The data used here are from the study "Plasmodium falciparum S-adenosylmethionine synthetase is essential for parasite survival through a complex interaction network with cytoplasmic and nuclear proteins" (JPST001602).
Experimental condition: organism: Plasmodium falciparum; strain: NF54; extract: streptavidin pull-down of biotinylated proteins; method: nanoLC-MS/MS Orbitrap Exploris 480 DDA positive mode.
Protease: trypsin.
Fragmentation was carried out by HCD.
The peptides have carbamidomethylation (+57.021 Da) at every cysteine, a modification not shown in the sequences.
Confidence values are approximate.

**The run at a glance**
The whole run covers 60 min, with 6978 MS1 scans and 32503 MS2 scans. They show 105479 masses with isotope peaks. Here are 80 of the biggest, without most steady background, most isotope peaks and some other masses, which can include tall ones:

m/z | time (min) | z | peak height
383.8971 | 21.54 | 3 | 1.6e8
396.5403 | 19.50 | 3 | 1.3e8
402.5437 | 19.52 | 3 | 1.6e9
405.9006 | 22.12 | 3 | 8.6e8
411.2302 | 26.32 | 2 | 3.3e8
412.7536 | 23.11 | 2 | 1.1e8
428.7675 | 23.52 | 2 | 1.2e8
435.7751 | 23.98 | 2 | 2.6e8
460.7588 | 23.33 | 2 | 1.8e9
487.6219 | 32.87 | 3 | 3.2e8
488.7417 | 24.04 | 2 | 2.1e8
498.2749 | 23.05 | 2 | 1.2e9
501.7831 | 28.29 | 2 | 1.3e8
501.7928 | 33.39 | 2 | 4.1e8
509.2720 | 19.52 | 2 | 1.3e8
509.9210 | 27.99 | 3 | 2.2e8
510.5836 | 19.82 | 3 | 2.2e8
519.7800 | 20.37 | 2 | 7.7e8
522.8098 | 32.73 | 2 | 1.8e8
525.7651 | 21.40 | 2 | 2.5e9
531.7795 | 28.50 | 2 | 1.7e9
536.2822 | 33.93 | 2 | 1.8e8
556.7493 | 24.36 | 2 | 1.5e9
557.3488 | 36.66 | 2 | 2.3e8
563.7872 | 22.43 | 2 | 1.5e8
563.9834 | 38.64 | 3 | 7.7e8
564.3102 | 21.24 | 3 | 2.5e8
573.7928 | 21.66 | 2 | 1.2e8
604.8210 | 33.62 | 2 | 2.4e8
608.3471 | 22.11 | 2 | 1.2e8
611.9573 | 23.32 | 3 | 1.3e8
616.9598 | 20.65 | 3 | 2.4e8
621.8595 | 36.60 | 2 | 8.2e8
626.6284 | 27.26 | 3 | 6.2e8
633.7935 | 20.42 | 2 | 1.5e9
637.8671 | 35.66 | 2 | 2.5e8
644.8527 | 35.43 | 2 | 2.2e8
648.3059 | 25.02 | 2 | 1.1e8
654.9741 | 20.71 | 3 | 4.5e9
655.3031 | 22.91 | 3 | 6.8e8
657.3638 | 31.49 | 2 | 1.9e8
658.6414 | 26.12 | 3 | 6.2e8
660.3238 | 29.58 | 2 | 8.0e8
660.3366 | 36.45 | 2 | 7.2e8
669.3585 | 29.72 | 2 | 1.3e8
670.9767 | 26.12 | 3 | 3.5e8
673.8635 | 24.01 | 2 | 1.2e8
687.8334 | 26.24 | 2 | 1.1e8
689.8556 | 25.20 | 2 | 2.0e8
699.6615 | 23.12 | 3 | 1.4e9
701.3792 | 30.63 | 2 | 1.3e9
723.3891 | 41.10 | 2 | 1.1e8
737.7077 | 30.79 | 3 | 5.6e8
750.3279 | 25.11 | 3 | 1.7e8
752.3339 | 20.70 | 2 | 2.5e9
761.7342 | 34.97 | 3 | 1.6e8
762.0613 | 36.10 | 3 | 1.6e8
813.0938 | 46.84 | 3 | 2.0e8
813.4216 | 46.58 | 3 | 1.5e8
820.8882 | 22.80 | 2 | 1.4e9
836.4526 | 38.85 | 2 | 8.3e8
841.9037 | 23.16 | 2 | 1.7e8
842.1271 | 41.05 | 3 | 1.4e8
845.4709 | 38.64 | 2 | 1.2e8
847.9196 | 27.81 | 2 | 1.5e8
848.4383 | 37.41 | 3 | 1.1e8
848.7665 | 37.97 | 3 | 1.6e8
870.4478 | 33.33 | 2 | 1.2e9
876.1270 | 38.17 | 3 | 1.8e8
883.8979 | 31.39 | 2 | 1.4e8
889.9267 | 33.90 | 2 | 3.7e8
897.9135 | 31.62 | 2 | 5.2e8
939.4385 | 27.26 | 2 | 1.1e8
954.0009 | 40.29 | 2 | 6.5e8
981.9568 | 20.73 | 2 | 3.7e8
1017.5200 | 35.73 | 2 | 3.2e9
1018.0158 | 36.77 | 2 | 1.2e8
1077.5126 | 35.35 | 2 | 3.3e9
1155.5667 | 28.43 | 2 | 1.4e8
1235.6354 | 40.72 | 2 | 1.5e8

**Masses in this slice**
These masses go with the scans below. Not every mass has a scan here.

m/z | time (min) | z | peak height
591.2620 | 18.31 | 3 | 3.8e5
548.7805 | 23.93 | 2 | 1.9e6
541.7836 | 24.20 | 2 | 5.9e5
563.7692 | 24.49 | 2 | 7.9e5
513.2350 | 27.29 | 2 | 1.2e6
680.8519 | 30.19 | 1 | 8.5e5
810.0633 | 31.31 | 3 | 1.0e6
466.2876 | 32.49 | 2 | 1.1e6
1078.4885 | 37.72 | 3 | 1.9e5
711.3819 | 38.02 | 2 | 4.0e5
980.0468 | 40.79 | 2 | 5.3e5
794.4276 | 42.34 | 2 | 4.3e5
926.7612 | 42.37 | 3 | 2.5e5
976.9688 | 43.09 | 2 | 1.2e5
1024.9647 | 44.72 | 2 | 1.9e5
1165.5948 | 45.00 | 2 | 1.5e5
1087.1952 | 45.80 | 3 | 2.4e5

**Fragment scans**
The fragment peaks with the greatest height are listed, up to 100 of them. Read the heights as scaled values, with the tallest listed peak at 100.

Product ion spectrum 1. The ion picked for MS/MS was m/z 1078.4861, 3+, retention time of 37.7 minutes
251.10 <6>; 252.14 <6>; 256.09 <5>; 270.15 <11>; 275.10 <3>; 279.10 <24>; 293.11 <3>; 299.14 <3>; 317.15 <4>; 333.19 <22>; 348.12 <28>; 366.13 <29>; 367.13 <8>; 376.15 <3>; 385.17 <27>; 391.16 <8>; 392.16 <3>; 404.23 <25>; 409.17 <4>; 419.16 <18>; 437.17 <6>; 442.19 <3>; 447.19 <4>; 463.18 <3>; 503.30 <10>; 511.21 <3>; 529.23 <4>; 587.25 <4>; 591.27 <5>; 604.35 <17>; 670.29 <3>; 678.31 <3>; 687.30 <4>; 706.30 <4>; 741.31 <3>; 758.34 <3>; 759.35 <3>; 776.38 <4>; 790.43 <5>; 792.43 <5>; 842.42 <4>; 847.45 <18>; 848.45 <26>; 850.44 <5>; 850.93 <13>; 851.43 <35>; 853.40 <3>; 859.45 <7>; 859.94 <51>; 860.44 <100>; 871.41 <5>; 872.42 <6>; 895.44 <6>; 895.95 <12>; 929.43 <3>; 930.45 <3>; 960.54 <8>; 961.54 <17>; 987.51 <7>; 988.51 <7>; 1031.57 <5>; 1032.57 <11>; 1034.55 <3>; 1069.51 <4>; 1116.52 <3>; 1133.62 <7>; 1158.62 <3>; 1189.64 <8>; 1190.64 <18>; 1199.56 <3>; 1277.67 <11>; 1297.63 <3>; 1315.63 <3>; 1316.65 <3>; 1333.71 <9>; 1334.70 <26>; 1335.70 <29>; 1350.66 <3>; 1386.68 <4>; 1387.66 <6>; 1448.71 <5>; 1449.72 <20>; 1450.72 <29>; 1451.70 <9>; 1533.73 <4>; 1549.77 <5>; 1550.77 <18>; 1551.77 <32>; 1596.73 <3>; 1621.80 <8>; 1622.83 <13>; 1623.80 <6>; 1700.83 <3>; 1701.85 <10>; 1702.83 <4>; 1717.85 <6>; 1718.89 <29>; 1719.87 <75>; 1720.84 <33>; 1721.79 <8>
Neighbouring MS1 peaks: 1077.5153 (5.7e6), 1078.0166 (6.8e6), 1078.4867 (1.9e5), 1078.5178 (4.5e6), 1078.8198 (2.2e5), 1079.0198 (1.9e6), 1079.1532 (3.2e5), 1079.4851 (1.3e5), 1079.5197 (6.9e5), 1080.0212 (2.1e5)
Peptide matches:
- TTNVEDMIIEDDNFMDNLNNNVDEYKK 0.60
Interpreted peaks: 299.14 b3-H2O; 317.15 b3; 895.44 y7; 929.43 y15++; 1350.66 y11; 1596.73 y13
Probably co-isolated: YDSAPATDGSGTALGWTVAWK, charge 2, m/z 1077.51; its peaks: 279.10 b2; 333.19 y2; 366.13 b3; 404.23 y3; 437.17 b4; 503.30 y4; 604.35 y5; 706.30 b7; 790.43 y6; 847.45 y7; 1031.57 y9; 1189.64 y11; 1448.71 y14; 1717.85 y17

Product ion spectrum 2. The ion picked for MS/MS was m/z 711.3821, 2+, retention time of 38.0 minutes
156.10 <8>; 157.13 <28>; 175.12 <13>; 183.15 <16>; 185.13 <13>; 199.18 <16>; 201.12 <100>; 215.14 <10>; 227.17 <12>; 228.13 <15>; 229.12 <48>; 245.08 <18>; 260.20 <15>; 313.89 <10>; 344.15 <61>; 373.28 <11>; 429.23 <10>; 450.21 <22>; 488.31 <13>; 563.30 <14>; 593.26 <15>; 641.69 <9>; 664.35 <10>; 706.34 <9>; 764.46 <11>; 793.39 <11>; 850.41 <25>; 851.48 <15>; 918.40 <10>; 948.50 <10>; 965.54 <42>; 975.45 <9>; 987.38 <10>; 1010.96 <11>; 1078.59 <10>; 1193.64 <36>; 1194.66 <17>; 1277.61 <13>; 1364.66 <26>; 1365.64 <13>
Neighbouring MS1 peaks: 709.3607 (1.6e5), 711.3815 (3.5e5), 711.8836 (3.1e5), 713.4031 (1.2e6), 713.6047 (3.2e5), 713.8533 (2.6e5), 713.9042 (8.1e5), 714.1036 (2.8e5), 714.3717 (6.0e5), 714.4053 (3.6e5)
Peptide matches:
- VEDINSLYDILK 0.99
Interpreted peaks: 199.18 int. IL-CO; 201.12 a2; 227.17 int. IL; 228.13 int. IN; 229.12 b2; 245.08 int. ED; 260.20 y2; 344.15 b3; 373.28 y3; 488.31 y4; 764.46 y6; 851.48 y7; 948.50 y8-NH3; 965.54 y8; 1193.64 y10

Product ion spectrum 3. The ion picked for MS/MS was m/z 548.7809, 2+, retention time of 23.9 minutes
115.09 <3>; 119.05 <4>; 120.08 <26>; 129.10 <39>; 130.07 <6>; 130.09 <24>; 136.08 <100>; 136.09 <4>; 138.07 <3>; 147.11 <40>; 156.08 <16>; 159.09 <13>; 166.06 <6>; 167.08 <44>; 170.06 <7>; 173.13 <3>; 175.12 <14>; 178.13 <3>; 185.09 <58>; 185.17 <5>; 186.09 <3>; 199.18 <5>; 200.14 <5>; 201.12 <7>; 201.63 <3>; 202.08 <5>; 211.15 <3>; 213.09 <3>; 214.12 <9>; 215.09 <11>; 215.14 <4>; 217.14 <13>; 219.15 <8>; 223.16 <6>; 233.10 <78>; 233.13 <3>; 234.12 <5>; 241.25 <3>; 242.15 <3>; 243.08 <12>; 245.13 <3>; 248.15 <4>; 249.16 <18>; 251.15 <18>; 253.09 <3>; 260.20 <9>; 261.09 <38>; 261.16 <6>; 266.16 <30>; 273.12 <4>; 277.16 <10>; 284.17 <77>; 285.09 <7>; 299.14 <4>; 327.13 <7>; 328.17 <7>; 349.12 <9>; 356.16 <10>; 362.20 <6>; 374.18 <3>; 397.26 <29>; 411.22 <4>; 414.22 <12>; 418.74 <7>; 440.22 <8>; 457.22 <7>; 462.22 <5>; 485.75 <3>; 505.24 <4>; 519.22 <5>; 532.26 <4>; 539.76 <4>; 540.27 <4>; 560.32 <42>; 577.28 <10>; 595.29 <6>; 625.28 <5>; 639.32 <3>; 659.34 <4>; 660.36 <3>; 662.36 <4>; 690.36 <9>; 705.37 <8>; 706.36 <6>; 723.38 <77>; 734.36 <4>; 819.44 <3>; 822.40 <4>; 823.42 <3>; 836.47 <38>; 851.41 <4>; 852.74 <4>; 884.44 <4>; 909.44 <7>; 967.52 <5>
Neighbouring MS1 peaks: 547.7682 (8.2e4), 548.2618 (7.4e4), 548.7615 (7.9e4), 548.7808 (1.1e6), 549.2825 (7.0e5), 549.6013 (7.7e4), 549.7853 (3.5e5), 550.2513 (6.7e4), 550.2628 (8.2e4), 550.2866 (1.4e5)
Peptide matches:
- EMIYYLHK 0.99
Interpreted peaks: 129.10 y1-H2O; 130.09 y1-NH3; 136.08 Imm-Y; 147.11 y1; 217.14 int. MI-CO; 223.16 int. LH-CO; 233.10 a2; 243.08 b2-H2O; 245.13 int. MI; 249.16 int. IY-CO; 251.15 int. LH; 261.09 b2; 266.16 y2-H2O; 277.16 int. IY; 284.17 y2; 299.14 int. YY-CO; 327.13 int. YY; 356.16 b3-H2O; 362.20 y5++; 374.18 b3; 397.26 y3; 414.22 int. YLH; 418.74 y6++; 440.22 int. IYY; 519.22 b4-H2O; 560.32 y4; 577.28 int. YYLH; 706.36 y5-NH3; 723.38 y5; 819.44 y6-NH3; 836.47 y6

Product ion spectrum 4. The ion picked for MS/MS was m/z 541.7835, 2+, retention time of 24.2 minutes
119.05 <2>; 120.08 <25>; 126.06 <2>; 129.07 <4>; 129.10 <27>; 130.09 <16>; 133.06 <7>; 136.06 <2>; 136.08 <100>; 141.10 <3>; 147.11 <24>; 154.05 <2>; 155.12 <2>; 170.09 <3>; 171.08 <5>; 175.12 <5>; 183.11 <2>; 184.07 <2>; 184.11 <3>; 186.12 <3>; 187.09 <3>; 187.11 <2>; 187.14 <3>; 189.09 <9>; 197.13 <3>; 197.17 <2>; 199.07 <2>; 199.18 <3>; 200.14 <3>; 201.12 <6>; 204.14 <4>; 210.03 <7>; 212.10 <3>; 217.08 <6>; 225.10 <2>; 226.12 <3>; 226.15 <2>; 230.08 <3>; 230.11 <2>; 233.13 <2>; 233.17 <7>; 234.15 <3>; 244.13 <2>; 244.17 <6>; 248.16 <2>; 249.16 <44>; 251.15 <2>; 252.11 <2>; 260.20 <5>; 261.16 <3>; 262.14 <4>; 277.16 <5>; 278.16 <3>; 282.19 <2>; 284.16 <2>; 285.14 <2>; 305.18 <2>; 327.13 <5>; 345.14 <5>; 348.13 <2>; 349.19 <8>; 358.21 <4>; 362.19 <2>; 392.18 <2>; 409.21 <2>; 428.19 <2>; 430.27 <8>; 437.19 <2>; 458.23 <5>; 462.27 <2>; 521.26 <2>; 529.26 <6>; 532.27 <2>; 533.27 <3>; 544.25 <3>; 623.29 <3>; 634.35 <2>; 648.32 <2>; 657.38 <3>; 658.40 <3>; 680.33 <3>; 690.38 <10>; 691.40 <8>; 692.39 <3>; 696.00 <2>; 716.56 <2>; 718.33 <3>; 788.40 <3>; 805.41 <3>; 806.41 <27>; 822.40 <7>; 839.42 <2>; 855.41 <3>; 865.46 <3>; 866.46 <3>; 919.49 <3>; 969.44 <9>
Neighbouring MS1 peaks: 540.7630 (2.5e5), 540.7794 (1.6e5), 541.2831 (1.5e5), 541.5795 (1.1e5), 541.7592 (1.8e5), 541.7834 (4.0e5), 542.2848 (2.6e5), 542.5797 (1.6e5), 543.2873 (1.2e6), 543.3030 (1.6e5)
Peptide matches:
- YIDTQIAMK 0.99
Interpreted peaks: 129.10 y1-H2O; 130.09 y1-NH3; 136.08 Imm-Y; 147.11 y1; 189.09 int. DT-CO; 199.07 int. DT-H2O; 212.10 int. TQ-H2O; 217.08 int. DT; 230.11 int. TQ; 249.16 a2; 277.16 b2; 278.16 y2; 327.13 int. DTQ-H2O; 345.14 int. DTQ; 349.19 y3; 392.18 b3; 458.23 int. IDTQ; 462.27 y4; 533.27 p-NH3++; 788.40 b7-NH3; 805.41 b7; 806.41 y7; 919.49 y8

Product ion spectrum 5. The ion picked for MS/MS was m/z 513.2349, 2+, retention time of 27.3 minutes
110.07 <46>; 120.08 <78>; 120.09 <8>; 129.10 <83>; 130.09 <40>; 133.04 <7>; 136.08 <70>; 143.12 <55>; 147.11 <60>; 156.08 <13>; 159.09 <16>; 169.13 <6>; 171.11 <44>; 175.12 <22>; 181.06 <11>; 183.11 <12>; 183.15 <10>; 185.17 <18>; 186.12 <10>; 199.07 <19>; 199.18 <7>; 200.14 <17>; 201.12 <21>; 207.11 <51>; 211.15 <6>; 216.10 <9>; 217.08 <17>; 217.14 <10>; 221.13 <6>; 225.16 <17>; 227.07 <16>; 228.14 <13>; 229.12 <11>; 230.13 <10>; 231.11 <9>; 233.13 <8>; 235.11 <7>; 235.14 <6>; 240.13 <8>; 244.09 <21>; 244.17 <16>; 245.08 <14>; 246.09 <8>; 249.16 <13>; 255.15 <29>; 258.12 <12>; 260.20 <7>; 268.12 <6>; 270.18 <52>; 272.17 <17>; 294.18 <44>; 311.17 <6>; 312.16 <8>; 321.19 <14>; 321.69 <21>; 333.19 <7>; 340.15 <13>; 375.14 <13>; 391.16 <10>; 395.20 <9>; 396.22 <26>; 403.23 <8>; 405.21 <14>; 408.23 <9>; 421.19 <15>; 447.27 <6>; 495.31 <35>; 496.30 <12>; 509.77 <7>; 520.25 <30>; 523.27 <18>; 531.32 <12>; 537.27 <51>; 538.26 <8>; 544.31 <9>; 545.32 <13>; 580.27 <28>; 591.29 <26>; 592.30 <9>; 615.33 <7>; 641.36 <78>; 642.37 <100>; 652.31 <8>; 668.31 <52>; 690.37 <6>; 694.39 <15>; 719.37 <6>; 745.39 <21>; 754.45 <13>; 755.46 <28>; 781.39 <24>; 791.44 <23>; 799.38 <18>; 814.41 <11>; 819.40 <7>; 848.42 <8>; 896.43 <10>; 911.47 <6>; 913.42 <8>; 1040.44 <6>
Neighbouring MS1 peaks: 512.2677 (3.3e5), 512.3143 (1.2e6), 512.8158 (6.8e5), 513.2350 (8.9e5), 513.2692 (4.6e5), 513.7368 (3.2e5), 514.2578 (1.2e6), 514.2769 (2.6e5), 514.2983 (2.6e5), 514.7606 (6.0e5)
Peptide matches:
- EDLMNEFK 0.99
Interpreted peaks: 120.08 Imm-F; 129.10 y1-H2O; 130.09 y1-NH3; 147.11 y1; 217.08 a2; 227.07 b2-H2O; 245.08 b2; 294.18 y2; 340.15 b3-H2O; 375.14 int. MNE; 391.16 int. NEF; 405.21 y3-H2O; 537.27 y4; 668.31 y5; 781.39 y6
Probably co-isolated: GLVLPPNVSK, charge 2, m/z 512.31; its peaks: 171.11 b2; 270.18 b3; 544.31 y5; 641.36 y6; 754.45 y7

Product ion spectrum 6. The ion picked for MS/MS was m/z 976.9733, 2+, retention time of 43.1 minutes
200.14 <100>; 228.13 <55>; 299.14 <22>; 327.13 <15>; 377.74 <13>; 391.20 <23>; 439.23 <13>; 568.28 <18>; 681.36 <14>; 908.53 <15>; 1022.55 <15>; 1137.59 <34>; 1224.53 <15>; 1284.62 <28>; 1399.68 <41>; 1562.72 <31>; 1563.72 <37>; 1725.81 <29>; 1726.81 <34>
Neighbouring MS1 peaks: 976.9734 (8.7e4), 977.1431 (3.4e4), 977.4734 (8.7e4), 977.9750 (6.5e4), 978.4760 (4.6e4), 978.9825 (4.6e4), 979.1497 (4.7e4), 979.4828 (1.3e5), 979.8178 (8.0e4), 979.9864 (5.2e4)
Peptide matches:
- NIYYDFDDLLIETYR 0.99
Interpreted peaks: 200.14 a2; 228.13 b2; 391.20 b3; 439.23 y3; 568.28 y4; 681.36 y5; 1022.55 y8; 1137.59 y9; 1284.62 y10; 1399.68 y11; 1562.72 y12; 1563.72 y12 M+1; 1725.81 y13; 1726.81 y13 M+1

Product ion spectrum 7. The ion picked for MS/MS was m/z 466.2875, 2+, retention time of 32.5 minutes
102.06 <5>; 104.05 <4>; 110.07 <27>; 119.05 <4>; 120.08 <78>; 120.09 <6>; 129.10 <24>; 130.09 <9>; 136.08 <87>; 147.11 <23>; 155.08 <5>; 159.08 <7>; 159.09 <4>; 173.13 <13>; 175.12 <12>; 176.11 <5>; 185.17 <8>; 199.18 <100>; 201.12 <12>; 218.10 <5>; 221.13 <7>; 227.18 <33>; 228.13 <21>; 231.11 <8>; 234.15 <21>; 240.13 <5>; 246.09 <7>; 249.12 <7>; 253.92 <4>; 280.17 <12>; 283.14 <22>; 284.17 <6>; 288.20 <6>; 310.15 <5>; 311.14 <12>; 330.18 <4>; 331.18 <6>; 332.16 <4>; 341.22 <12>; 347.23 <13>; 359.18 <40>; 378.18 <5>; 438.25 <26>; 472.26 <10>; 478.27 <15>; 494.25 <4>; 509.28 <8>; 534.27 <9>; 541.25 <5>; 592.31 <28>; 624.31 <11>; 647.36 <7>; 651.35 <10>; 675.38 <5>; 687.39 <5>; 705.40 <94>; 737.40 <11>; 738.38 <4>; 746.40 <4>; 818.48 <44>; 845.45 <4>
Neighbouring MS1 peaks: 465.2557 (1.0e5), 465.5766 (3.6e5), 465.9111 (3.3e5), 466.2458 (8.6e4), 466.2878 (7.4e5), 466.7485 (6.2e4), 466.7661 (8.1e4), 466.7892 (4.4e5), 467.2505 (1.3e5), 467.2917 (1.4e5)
Peptide matches:
- ILLNMLSK 0.99
Interpreted peaks: 104.05 Imm-M; 129.10 y1-H2O; 130.09 y1-NH3; 147.11 y1; 199.18 a2; 227.18 b2; 234.15 y2; 332.16 int. MLS; 341.22 int. LLN; 347.23 y3; 359.18 int. LNM; 472.26 int. LLNM; 478.27 y4; 592.31 y5; 687.39 y6-H2O; 705.40 y6; 818.48 y7

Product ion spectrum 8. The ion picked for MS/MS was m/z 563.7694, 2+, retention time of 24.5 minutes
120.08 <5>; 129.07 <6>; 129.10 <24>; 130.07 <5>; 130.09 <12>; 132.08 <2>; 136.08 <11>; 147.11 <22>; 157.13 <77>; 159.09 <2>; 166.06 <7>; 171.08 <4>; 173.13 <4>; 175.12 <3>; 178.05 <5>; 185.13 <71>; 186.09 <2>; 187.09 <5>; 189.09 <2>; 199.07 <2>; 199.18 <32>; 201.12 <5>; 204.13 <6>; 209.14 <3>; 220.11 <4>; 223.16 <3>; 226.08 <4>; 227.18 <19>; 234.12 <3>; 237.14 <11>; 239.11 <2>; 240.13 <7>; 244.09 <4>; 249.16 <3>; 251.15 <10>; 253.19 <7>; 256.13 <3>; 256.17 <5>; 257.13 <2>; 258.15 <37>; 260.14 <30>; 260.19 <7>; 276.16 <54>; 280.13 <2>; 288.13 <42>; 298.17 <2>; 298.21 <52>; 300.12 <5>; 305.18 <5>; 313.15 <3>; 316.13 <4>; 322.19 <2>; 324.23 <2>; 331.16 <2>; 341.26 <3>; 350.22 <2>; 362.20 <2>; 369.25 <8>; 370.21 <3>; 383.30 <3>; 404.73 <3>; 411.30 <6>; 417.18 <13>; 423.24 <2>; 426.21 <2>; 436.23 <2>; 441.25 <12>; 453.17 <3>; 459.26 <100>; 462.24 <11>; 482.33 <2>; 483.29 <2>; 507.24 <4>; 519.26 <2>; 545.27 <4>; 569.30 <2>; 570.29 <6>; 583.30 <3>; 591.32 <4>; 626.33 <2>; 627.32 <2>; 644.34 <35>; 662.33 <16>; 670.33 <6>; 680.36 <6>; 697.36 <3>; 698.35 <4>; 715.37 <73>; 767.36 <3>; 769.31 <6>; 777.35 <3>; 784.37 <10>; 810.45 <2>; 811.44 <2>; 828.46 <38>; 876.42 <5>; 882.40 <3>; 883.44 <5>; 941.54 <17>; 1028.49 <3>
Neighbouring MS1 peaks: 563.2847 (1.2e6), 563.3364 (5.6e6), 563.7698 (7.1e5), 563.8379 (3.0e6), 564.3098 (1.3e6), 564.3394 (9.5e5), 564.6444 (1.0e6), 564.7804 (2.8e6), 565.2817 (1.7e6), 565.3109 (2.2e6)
Peptide matches:
- ENVNSFNFR 0.90
Interpreted peaks: 120.08 Imm-F; 175.12 y1; 226.08 b2-H2O; 244.09 b2; 322.19 y2; 436.23 y3; 583.30 y4; 670.33 y5; 767.36 y6-NH3; 784.37 y6; 883.44 y7
Probably co-isolated: AILLAGQPGTGK, charge 2, m/z 563.34; its peaks: 147.11 y1; 185.13 b2; 204.13 y2; 298.21 b3; 305.18 y3; 362.20 y4; 411.30 b4; 459.26 y5; 482.33 b5; 644.34 y7; 715.37 y8; 828.46 y9; 941.54 y10

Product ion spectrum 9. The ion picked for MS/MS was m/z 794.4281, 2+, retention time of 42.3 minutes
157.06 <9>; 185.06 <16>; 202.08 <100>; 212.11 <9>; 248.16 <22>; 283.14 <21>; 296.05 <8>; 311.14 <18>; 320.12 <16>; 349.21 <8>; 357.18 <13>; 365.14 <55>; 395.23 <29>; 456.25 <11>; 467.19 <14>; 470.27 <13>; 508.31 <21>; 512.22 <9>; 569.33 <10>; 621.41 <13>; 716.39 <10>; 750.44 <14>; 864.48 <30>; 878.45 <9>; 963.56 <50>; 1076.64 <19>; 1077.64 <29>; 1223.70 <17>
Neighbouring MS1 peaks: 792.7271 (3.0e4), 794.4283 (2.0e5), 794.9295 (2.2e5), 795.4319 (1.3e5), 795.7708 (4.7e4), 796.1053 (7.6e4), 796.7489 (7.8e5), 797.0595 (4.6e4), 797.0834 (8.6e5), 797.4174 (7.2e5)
Peptide matches:
- SNYFIVNELLFTK 0.99
Interpreted peaks: 185.06 b2-NH3; 202.08 b2; 248.16 y2; 283.14 int. YF-CO; 311.14 int. YF; 357.18 int. NEL; 365.14 b3; 395.23 y3; 456.25 int. IVNE; 508.31 y4; 512.22 b4; 621.41 y5; 750.44 y6; 864.48 y7; 963.56 y8; 1076.64 y9; 1223.70 y10

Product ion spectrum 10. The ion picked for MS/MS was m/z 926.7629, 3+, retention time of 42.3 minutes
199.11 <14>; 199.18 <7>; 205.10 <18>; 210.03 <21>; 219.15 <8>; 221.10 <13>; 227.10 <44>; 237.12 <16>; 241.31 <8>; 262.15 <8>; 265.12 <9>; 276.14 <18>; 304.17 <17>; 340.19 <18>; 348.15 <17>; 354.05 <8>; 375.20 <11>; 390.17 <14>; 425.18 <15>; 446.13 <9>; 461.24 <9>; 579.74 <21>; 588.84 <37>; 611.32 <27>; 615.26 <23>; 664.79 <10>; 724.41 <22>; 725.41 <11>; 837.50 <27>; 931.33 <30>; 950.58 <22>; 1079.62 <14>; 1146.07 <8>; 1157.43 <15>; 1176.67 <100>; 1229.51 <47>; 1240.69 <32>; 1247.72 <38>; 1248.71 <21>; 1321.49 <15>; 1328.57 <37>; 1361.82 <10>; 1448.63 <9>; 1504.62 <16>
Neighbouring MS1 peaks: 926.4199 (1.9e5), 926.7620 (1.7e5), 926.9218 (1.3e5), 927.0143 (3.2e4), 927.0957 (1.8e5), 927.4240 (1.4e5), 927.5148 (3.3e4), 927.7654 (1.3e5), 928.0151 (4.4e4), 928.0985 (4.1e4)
Peptide matches: no peptide assigned

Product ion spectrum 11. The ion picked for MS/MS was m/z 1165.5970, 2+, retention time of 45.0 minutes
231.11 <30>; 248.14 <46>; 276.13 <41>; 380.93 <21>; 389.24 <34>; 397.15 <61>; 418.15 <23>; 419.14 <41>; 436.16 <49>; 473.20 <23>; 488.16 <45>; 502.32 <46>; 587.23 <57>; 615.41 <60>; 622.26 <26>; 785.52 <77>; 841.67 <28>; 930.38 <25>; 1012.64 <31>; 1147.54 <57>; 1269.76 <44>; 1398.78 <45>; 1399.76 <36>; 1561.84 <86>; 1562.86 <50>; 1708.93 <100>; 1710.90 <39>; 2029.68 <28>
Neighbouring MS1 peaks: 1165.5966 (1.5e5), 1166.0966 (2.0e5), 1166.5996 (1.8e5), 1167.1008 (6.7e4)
Peptide matches:
- QFCSVFYEEQNLGILLLEK 0.99
Interpreted peaks: 248.14 a2; 276.13 b2; 389.24 y3; 418.15 b3-H2O; 419.14 b3-NH3; 436.16 b3; 502.32 y4; 615.41 y5; 622.26 b5; 785.52 y7; 1012.64 y9; 1269.76 y11; 1398.78 y12; 1561.84 y13; 1708.93 y14

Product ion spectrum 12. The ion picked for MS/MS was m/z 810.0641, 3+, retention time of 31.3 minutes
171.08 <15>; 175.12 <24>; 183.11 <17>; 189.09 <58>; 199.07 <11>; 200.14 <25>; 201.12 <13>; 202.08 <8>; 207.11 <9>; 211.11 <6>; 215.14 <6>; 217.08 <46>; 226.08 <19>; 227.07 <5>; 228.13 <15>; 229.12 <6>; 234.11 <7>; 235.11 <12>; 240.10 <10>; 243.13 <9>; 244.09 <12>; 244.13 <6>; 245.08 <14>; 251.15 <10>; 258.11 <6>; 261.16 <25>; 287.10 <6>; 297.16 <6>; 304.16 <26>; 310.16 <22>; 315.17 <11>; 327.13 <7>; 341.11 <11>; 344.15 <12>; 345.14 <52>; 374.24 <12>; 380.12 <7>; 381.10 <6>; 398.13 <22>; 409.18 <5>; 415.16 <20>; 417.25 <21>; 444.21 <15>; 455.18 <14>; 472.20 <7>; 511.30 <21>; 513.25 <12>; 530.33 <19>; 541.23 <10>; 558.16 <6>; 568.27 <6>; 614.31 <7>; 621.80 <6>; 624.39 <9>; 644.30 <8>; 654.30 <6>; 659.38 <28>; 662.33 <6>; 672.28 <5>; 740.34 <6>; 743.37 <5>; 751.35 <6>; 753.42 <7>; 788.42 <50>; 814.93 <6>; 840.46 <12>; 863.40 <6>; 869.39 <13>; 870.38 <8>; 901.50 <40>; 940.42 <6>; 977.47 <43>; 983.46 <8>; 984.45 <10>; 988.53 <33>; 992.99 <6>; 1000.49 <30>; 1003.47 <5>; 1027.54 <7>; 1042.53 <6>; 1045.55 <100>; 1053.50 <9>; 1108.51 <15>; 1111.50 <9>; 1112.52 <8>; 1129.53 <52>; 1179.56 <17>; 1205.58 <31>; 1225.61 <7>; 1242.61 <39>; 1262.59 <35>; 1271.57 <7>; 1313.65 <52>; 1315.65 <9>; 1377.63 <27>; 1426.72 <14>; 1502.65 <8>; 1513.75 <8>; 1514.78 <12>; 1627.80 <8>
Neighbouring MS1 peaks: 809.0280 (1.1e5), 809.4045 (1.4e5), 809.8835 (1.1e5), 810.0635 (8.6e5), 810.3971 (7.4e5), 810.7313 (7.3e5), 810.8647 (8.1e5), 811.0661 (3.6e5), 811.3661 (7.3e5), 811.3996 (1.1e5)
Peptide matches:
- SEQVEDINSLAIECSELHINK 0.99
Interpreted peaks: 189.09 a2; 199.07 b2-H2O; 217.08 b2; 244.13 y2-NH3; 261.16 y2; 297.16 int. INS-H2O; 315.17 int. INS; 327.13 b3-H2O; 344.15 int. VED; 345.14 b3; 374.24 y3; 444.21 b4; 472.20 int. QVED; 511.30 y4; 621.80 y10++; 624.39 y5; 753.42 y6; 840.46 y7; 983.46 y8-NH3; 992.99 y17++; 1000.49 y8; 1042.53 y18++; 1112.52 y9-NH3; 1129.53 y9; 1225.61 y10-NH3; 1242.61 y10; 1313.65 y11; 1426.72 y12; 1513.75 y13; 1627.80 y14
Probably co-isolated: ENDGCGSLEELIER, charge 2, m/z 810.87; its peaks: 175.12 y1; 244.09 b2; 304.16 y2; 417.25 y3; 530.33 y4; 788.42 y6; 901.50 y7; 988.53 y8; 1045.55 y9; 1205.58 y10; 1377.63 y12

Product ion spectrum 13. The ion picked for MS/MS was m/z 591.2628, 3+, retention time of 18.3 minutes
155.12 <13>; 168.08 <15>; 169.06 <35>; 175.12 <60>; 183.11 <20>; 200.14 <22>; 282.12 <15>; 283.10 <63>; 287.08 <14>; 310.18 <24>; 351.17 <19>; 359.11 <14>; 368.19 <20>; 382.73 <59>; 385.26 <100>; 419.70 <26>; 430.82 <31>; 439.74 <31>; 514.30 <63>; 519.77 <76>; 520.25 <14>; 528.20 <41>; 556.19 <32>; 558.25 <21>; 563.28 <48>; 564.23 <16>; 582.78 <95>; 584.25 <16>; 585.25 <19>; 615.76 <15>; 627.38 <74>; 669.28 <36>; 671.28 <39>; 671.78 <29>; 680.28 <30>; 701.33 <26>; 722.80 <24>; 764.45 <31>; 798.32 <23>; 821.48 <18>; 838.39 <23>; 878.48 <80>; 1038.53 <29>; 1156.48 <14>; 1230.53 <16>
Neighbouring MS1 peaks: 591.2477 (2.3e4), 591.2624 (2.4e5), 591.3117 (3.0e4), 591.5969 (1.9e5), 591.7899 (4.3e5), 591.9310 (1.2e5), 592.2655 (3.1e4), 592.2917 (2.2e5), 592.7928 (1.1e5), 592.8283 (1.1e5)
Peptide matches:
- QGNIEDNYHNYNYK 0.90
Interpreted peaks: 168.08 b2-H2O; 169.06 b2-NH3; 282.12 b3-H2O; 283.10 b3-NH3; 310.18 y2; 351.17 y5++; 419.70 y6++; 558.25 y8++; 584.25 b10-H2O++; 585.25 p-H2O+++; 615.76 y9++; 671.28 y10-H2O++; 671.78 y10-NH3++; 680.28 y10++; 701.33 y5; 722.80 b12-H2O++; 838.39 y6; 1230.53 y9
Probably co-isolated: GSCGGHLEPLR, charge 2, m/z 591.79; its peaks: 175.12 y1; 385.26 y3; 514.30 y4; 556.19 b6; 627.38 y5; 669.28 b7; 764.45 y6; 798.32 b8; 878.48 y8

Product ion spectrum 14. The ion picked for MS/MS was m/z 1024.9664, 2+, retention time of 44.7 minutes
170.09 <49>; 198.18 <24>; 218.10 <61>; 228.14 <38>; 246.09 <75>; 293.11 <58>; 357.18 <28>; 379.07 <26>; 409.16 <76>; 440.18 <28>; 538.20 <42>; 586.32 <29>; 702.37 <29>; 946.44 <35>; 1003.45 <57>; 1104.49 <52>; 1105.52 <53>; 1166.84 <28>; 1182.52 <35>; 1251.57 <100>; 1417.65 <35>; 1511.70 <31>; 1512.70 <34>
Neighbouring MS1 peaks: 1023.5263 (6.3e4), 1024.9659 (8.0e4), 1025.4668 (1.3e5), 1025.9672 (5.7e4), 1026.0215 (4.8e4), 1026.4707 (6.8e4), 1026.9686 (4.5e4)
Peptide matches:
- NMYEFIFTGMDNYLYK 0.99
Interpreted peaks: 218.10 a2; 246.09 b2; 293.11 int. YE; 409.16 b3; 440.18 int. YEF; 538.20 b4; 586.32 y4; 946.44 y7; 1003.45 y8; 1104.49 y9; 1251.57 y10; 1511.70 y12; 1512.70 y12 M+1

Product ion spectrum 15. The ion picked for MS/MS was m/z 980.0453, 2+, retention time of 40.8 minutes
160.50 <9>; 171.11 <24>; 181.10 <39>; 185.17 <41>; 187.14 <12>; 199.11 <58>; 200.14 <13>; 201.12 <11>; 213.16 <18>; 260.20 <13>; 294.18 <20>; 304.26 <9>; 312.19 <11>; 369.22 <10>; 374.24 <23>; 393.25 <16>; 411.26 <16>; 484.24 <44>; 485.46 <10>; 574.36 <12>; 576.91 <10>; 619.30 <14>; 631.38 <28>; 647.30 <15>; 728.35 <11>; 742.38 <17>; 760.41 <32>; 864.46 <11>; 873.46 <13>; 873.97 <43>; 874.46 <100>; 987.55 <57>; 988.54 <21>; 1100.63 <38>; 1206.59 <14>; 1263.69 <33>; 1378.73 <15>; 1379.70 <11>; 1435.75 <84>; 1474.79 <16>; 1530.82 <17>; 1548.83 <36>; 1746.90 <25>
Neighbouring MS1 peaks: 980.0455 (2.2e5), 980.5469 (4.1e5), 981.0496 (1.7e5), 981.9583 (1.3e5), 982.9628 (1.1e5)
Peptide matches:
- VLPTLGDYLINEGSINLK 0.99
Interpreted peaks: 171.11 int. LG; 181.10 int. PT-H2O; 185.17 a2; 199.11 int. PT; 213.16 b2; 260.20 y2; 294.18 int. LPT-H2O; 312.19 int. LPT; 369.22 int. PTLG; 374.24 y3; 393.25 b4-H2O; 411.26 b4; 484.24 int. PTLGD; 574.36 y5; 631.38 y6; 647.30 int. PTLGDY; 760.41 y7; 873.97 y16++; 874.46 y8; 987.55 y9; 1100.63 y10; 1263.69 y11; 1378.73 y12; 1435.75 y13; 1530.82 y14-H2O; 1548.83 y14; 1746.90 y16

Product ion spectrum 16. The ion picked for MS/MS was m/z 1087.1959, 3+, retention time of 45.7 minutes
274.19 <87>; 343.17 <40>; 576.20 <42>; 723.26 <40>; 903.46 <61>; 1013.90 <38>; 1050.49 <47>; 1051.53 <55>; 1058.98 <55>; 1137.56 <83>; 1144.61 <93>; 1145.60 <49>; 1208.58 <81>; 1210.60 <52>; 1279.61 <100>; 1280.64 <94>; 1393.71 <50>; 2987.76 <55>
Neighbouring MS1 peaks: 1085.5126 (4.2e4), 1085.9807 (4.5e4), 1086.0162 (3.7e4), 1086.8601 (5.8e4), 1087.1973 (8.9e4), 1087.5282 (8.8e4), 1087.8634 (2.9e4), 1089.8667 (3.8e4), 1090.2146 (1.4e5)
Peptide matches:
- DKNDILNFAIPM[Oxidation]GCNFIAASFIQSADDVR via the M+1 peak 0.85
Interpreted peaks: 274.19 y2; 723.26 int. PM[Oxidation]GCNF; 903.46 y8; 1137.56 y10; 1144.61 b10; 1208.58 y11; 1279.61 y12; 1393.71 y25++

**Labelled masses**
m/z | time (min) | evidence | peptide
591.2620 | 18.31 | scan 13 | QGNIEDNYHNYNYK
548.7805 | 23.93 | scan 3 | EMIYYLHK
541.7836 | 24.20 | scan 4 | YIDTQIAMK
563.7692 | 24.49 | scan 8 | ENVNSFNFR
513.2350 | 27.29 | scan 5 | EDLMNEFK
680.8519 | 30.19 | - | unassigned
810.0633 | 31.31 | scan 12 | SEQVEDINSLAIECSELHINK
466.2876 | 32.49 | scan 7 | ILLNMLSK
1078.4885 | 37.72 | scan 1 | TTNVEDMIIEDDNFMDNLNNNVDEYKK (uncertain)
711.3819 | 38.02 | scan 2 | VEDINSLYDILK
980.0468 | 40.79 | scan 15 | VLPTLGDYLINEGSINLK
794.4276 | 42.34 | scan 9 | SNYFIVNELLFTK
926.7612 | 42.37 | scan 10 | unassigned
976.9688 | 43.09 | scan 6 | NIYYDFDDLLIETYR
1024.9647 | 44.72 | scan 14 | NMYEFIFTGMDNYLYK
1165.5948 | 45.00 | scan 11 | QFCSVFYEEQNLGILLLEK
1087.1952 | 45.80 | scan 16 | DKNDILNFAIPM[Oxidation]GCNFIAASFIQSADDVR via the M+1 peak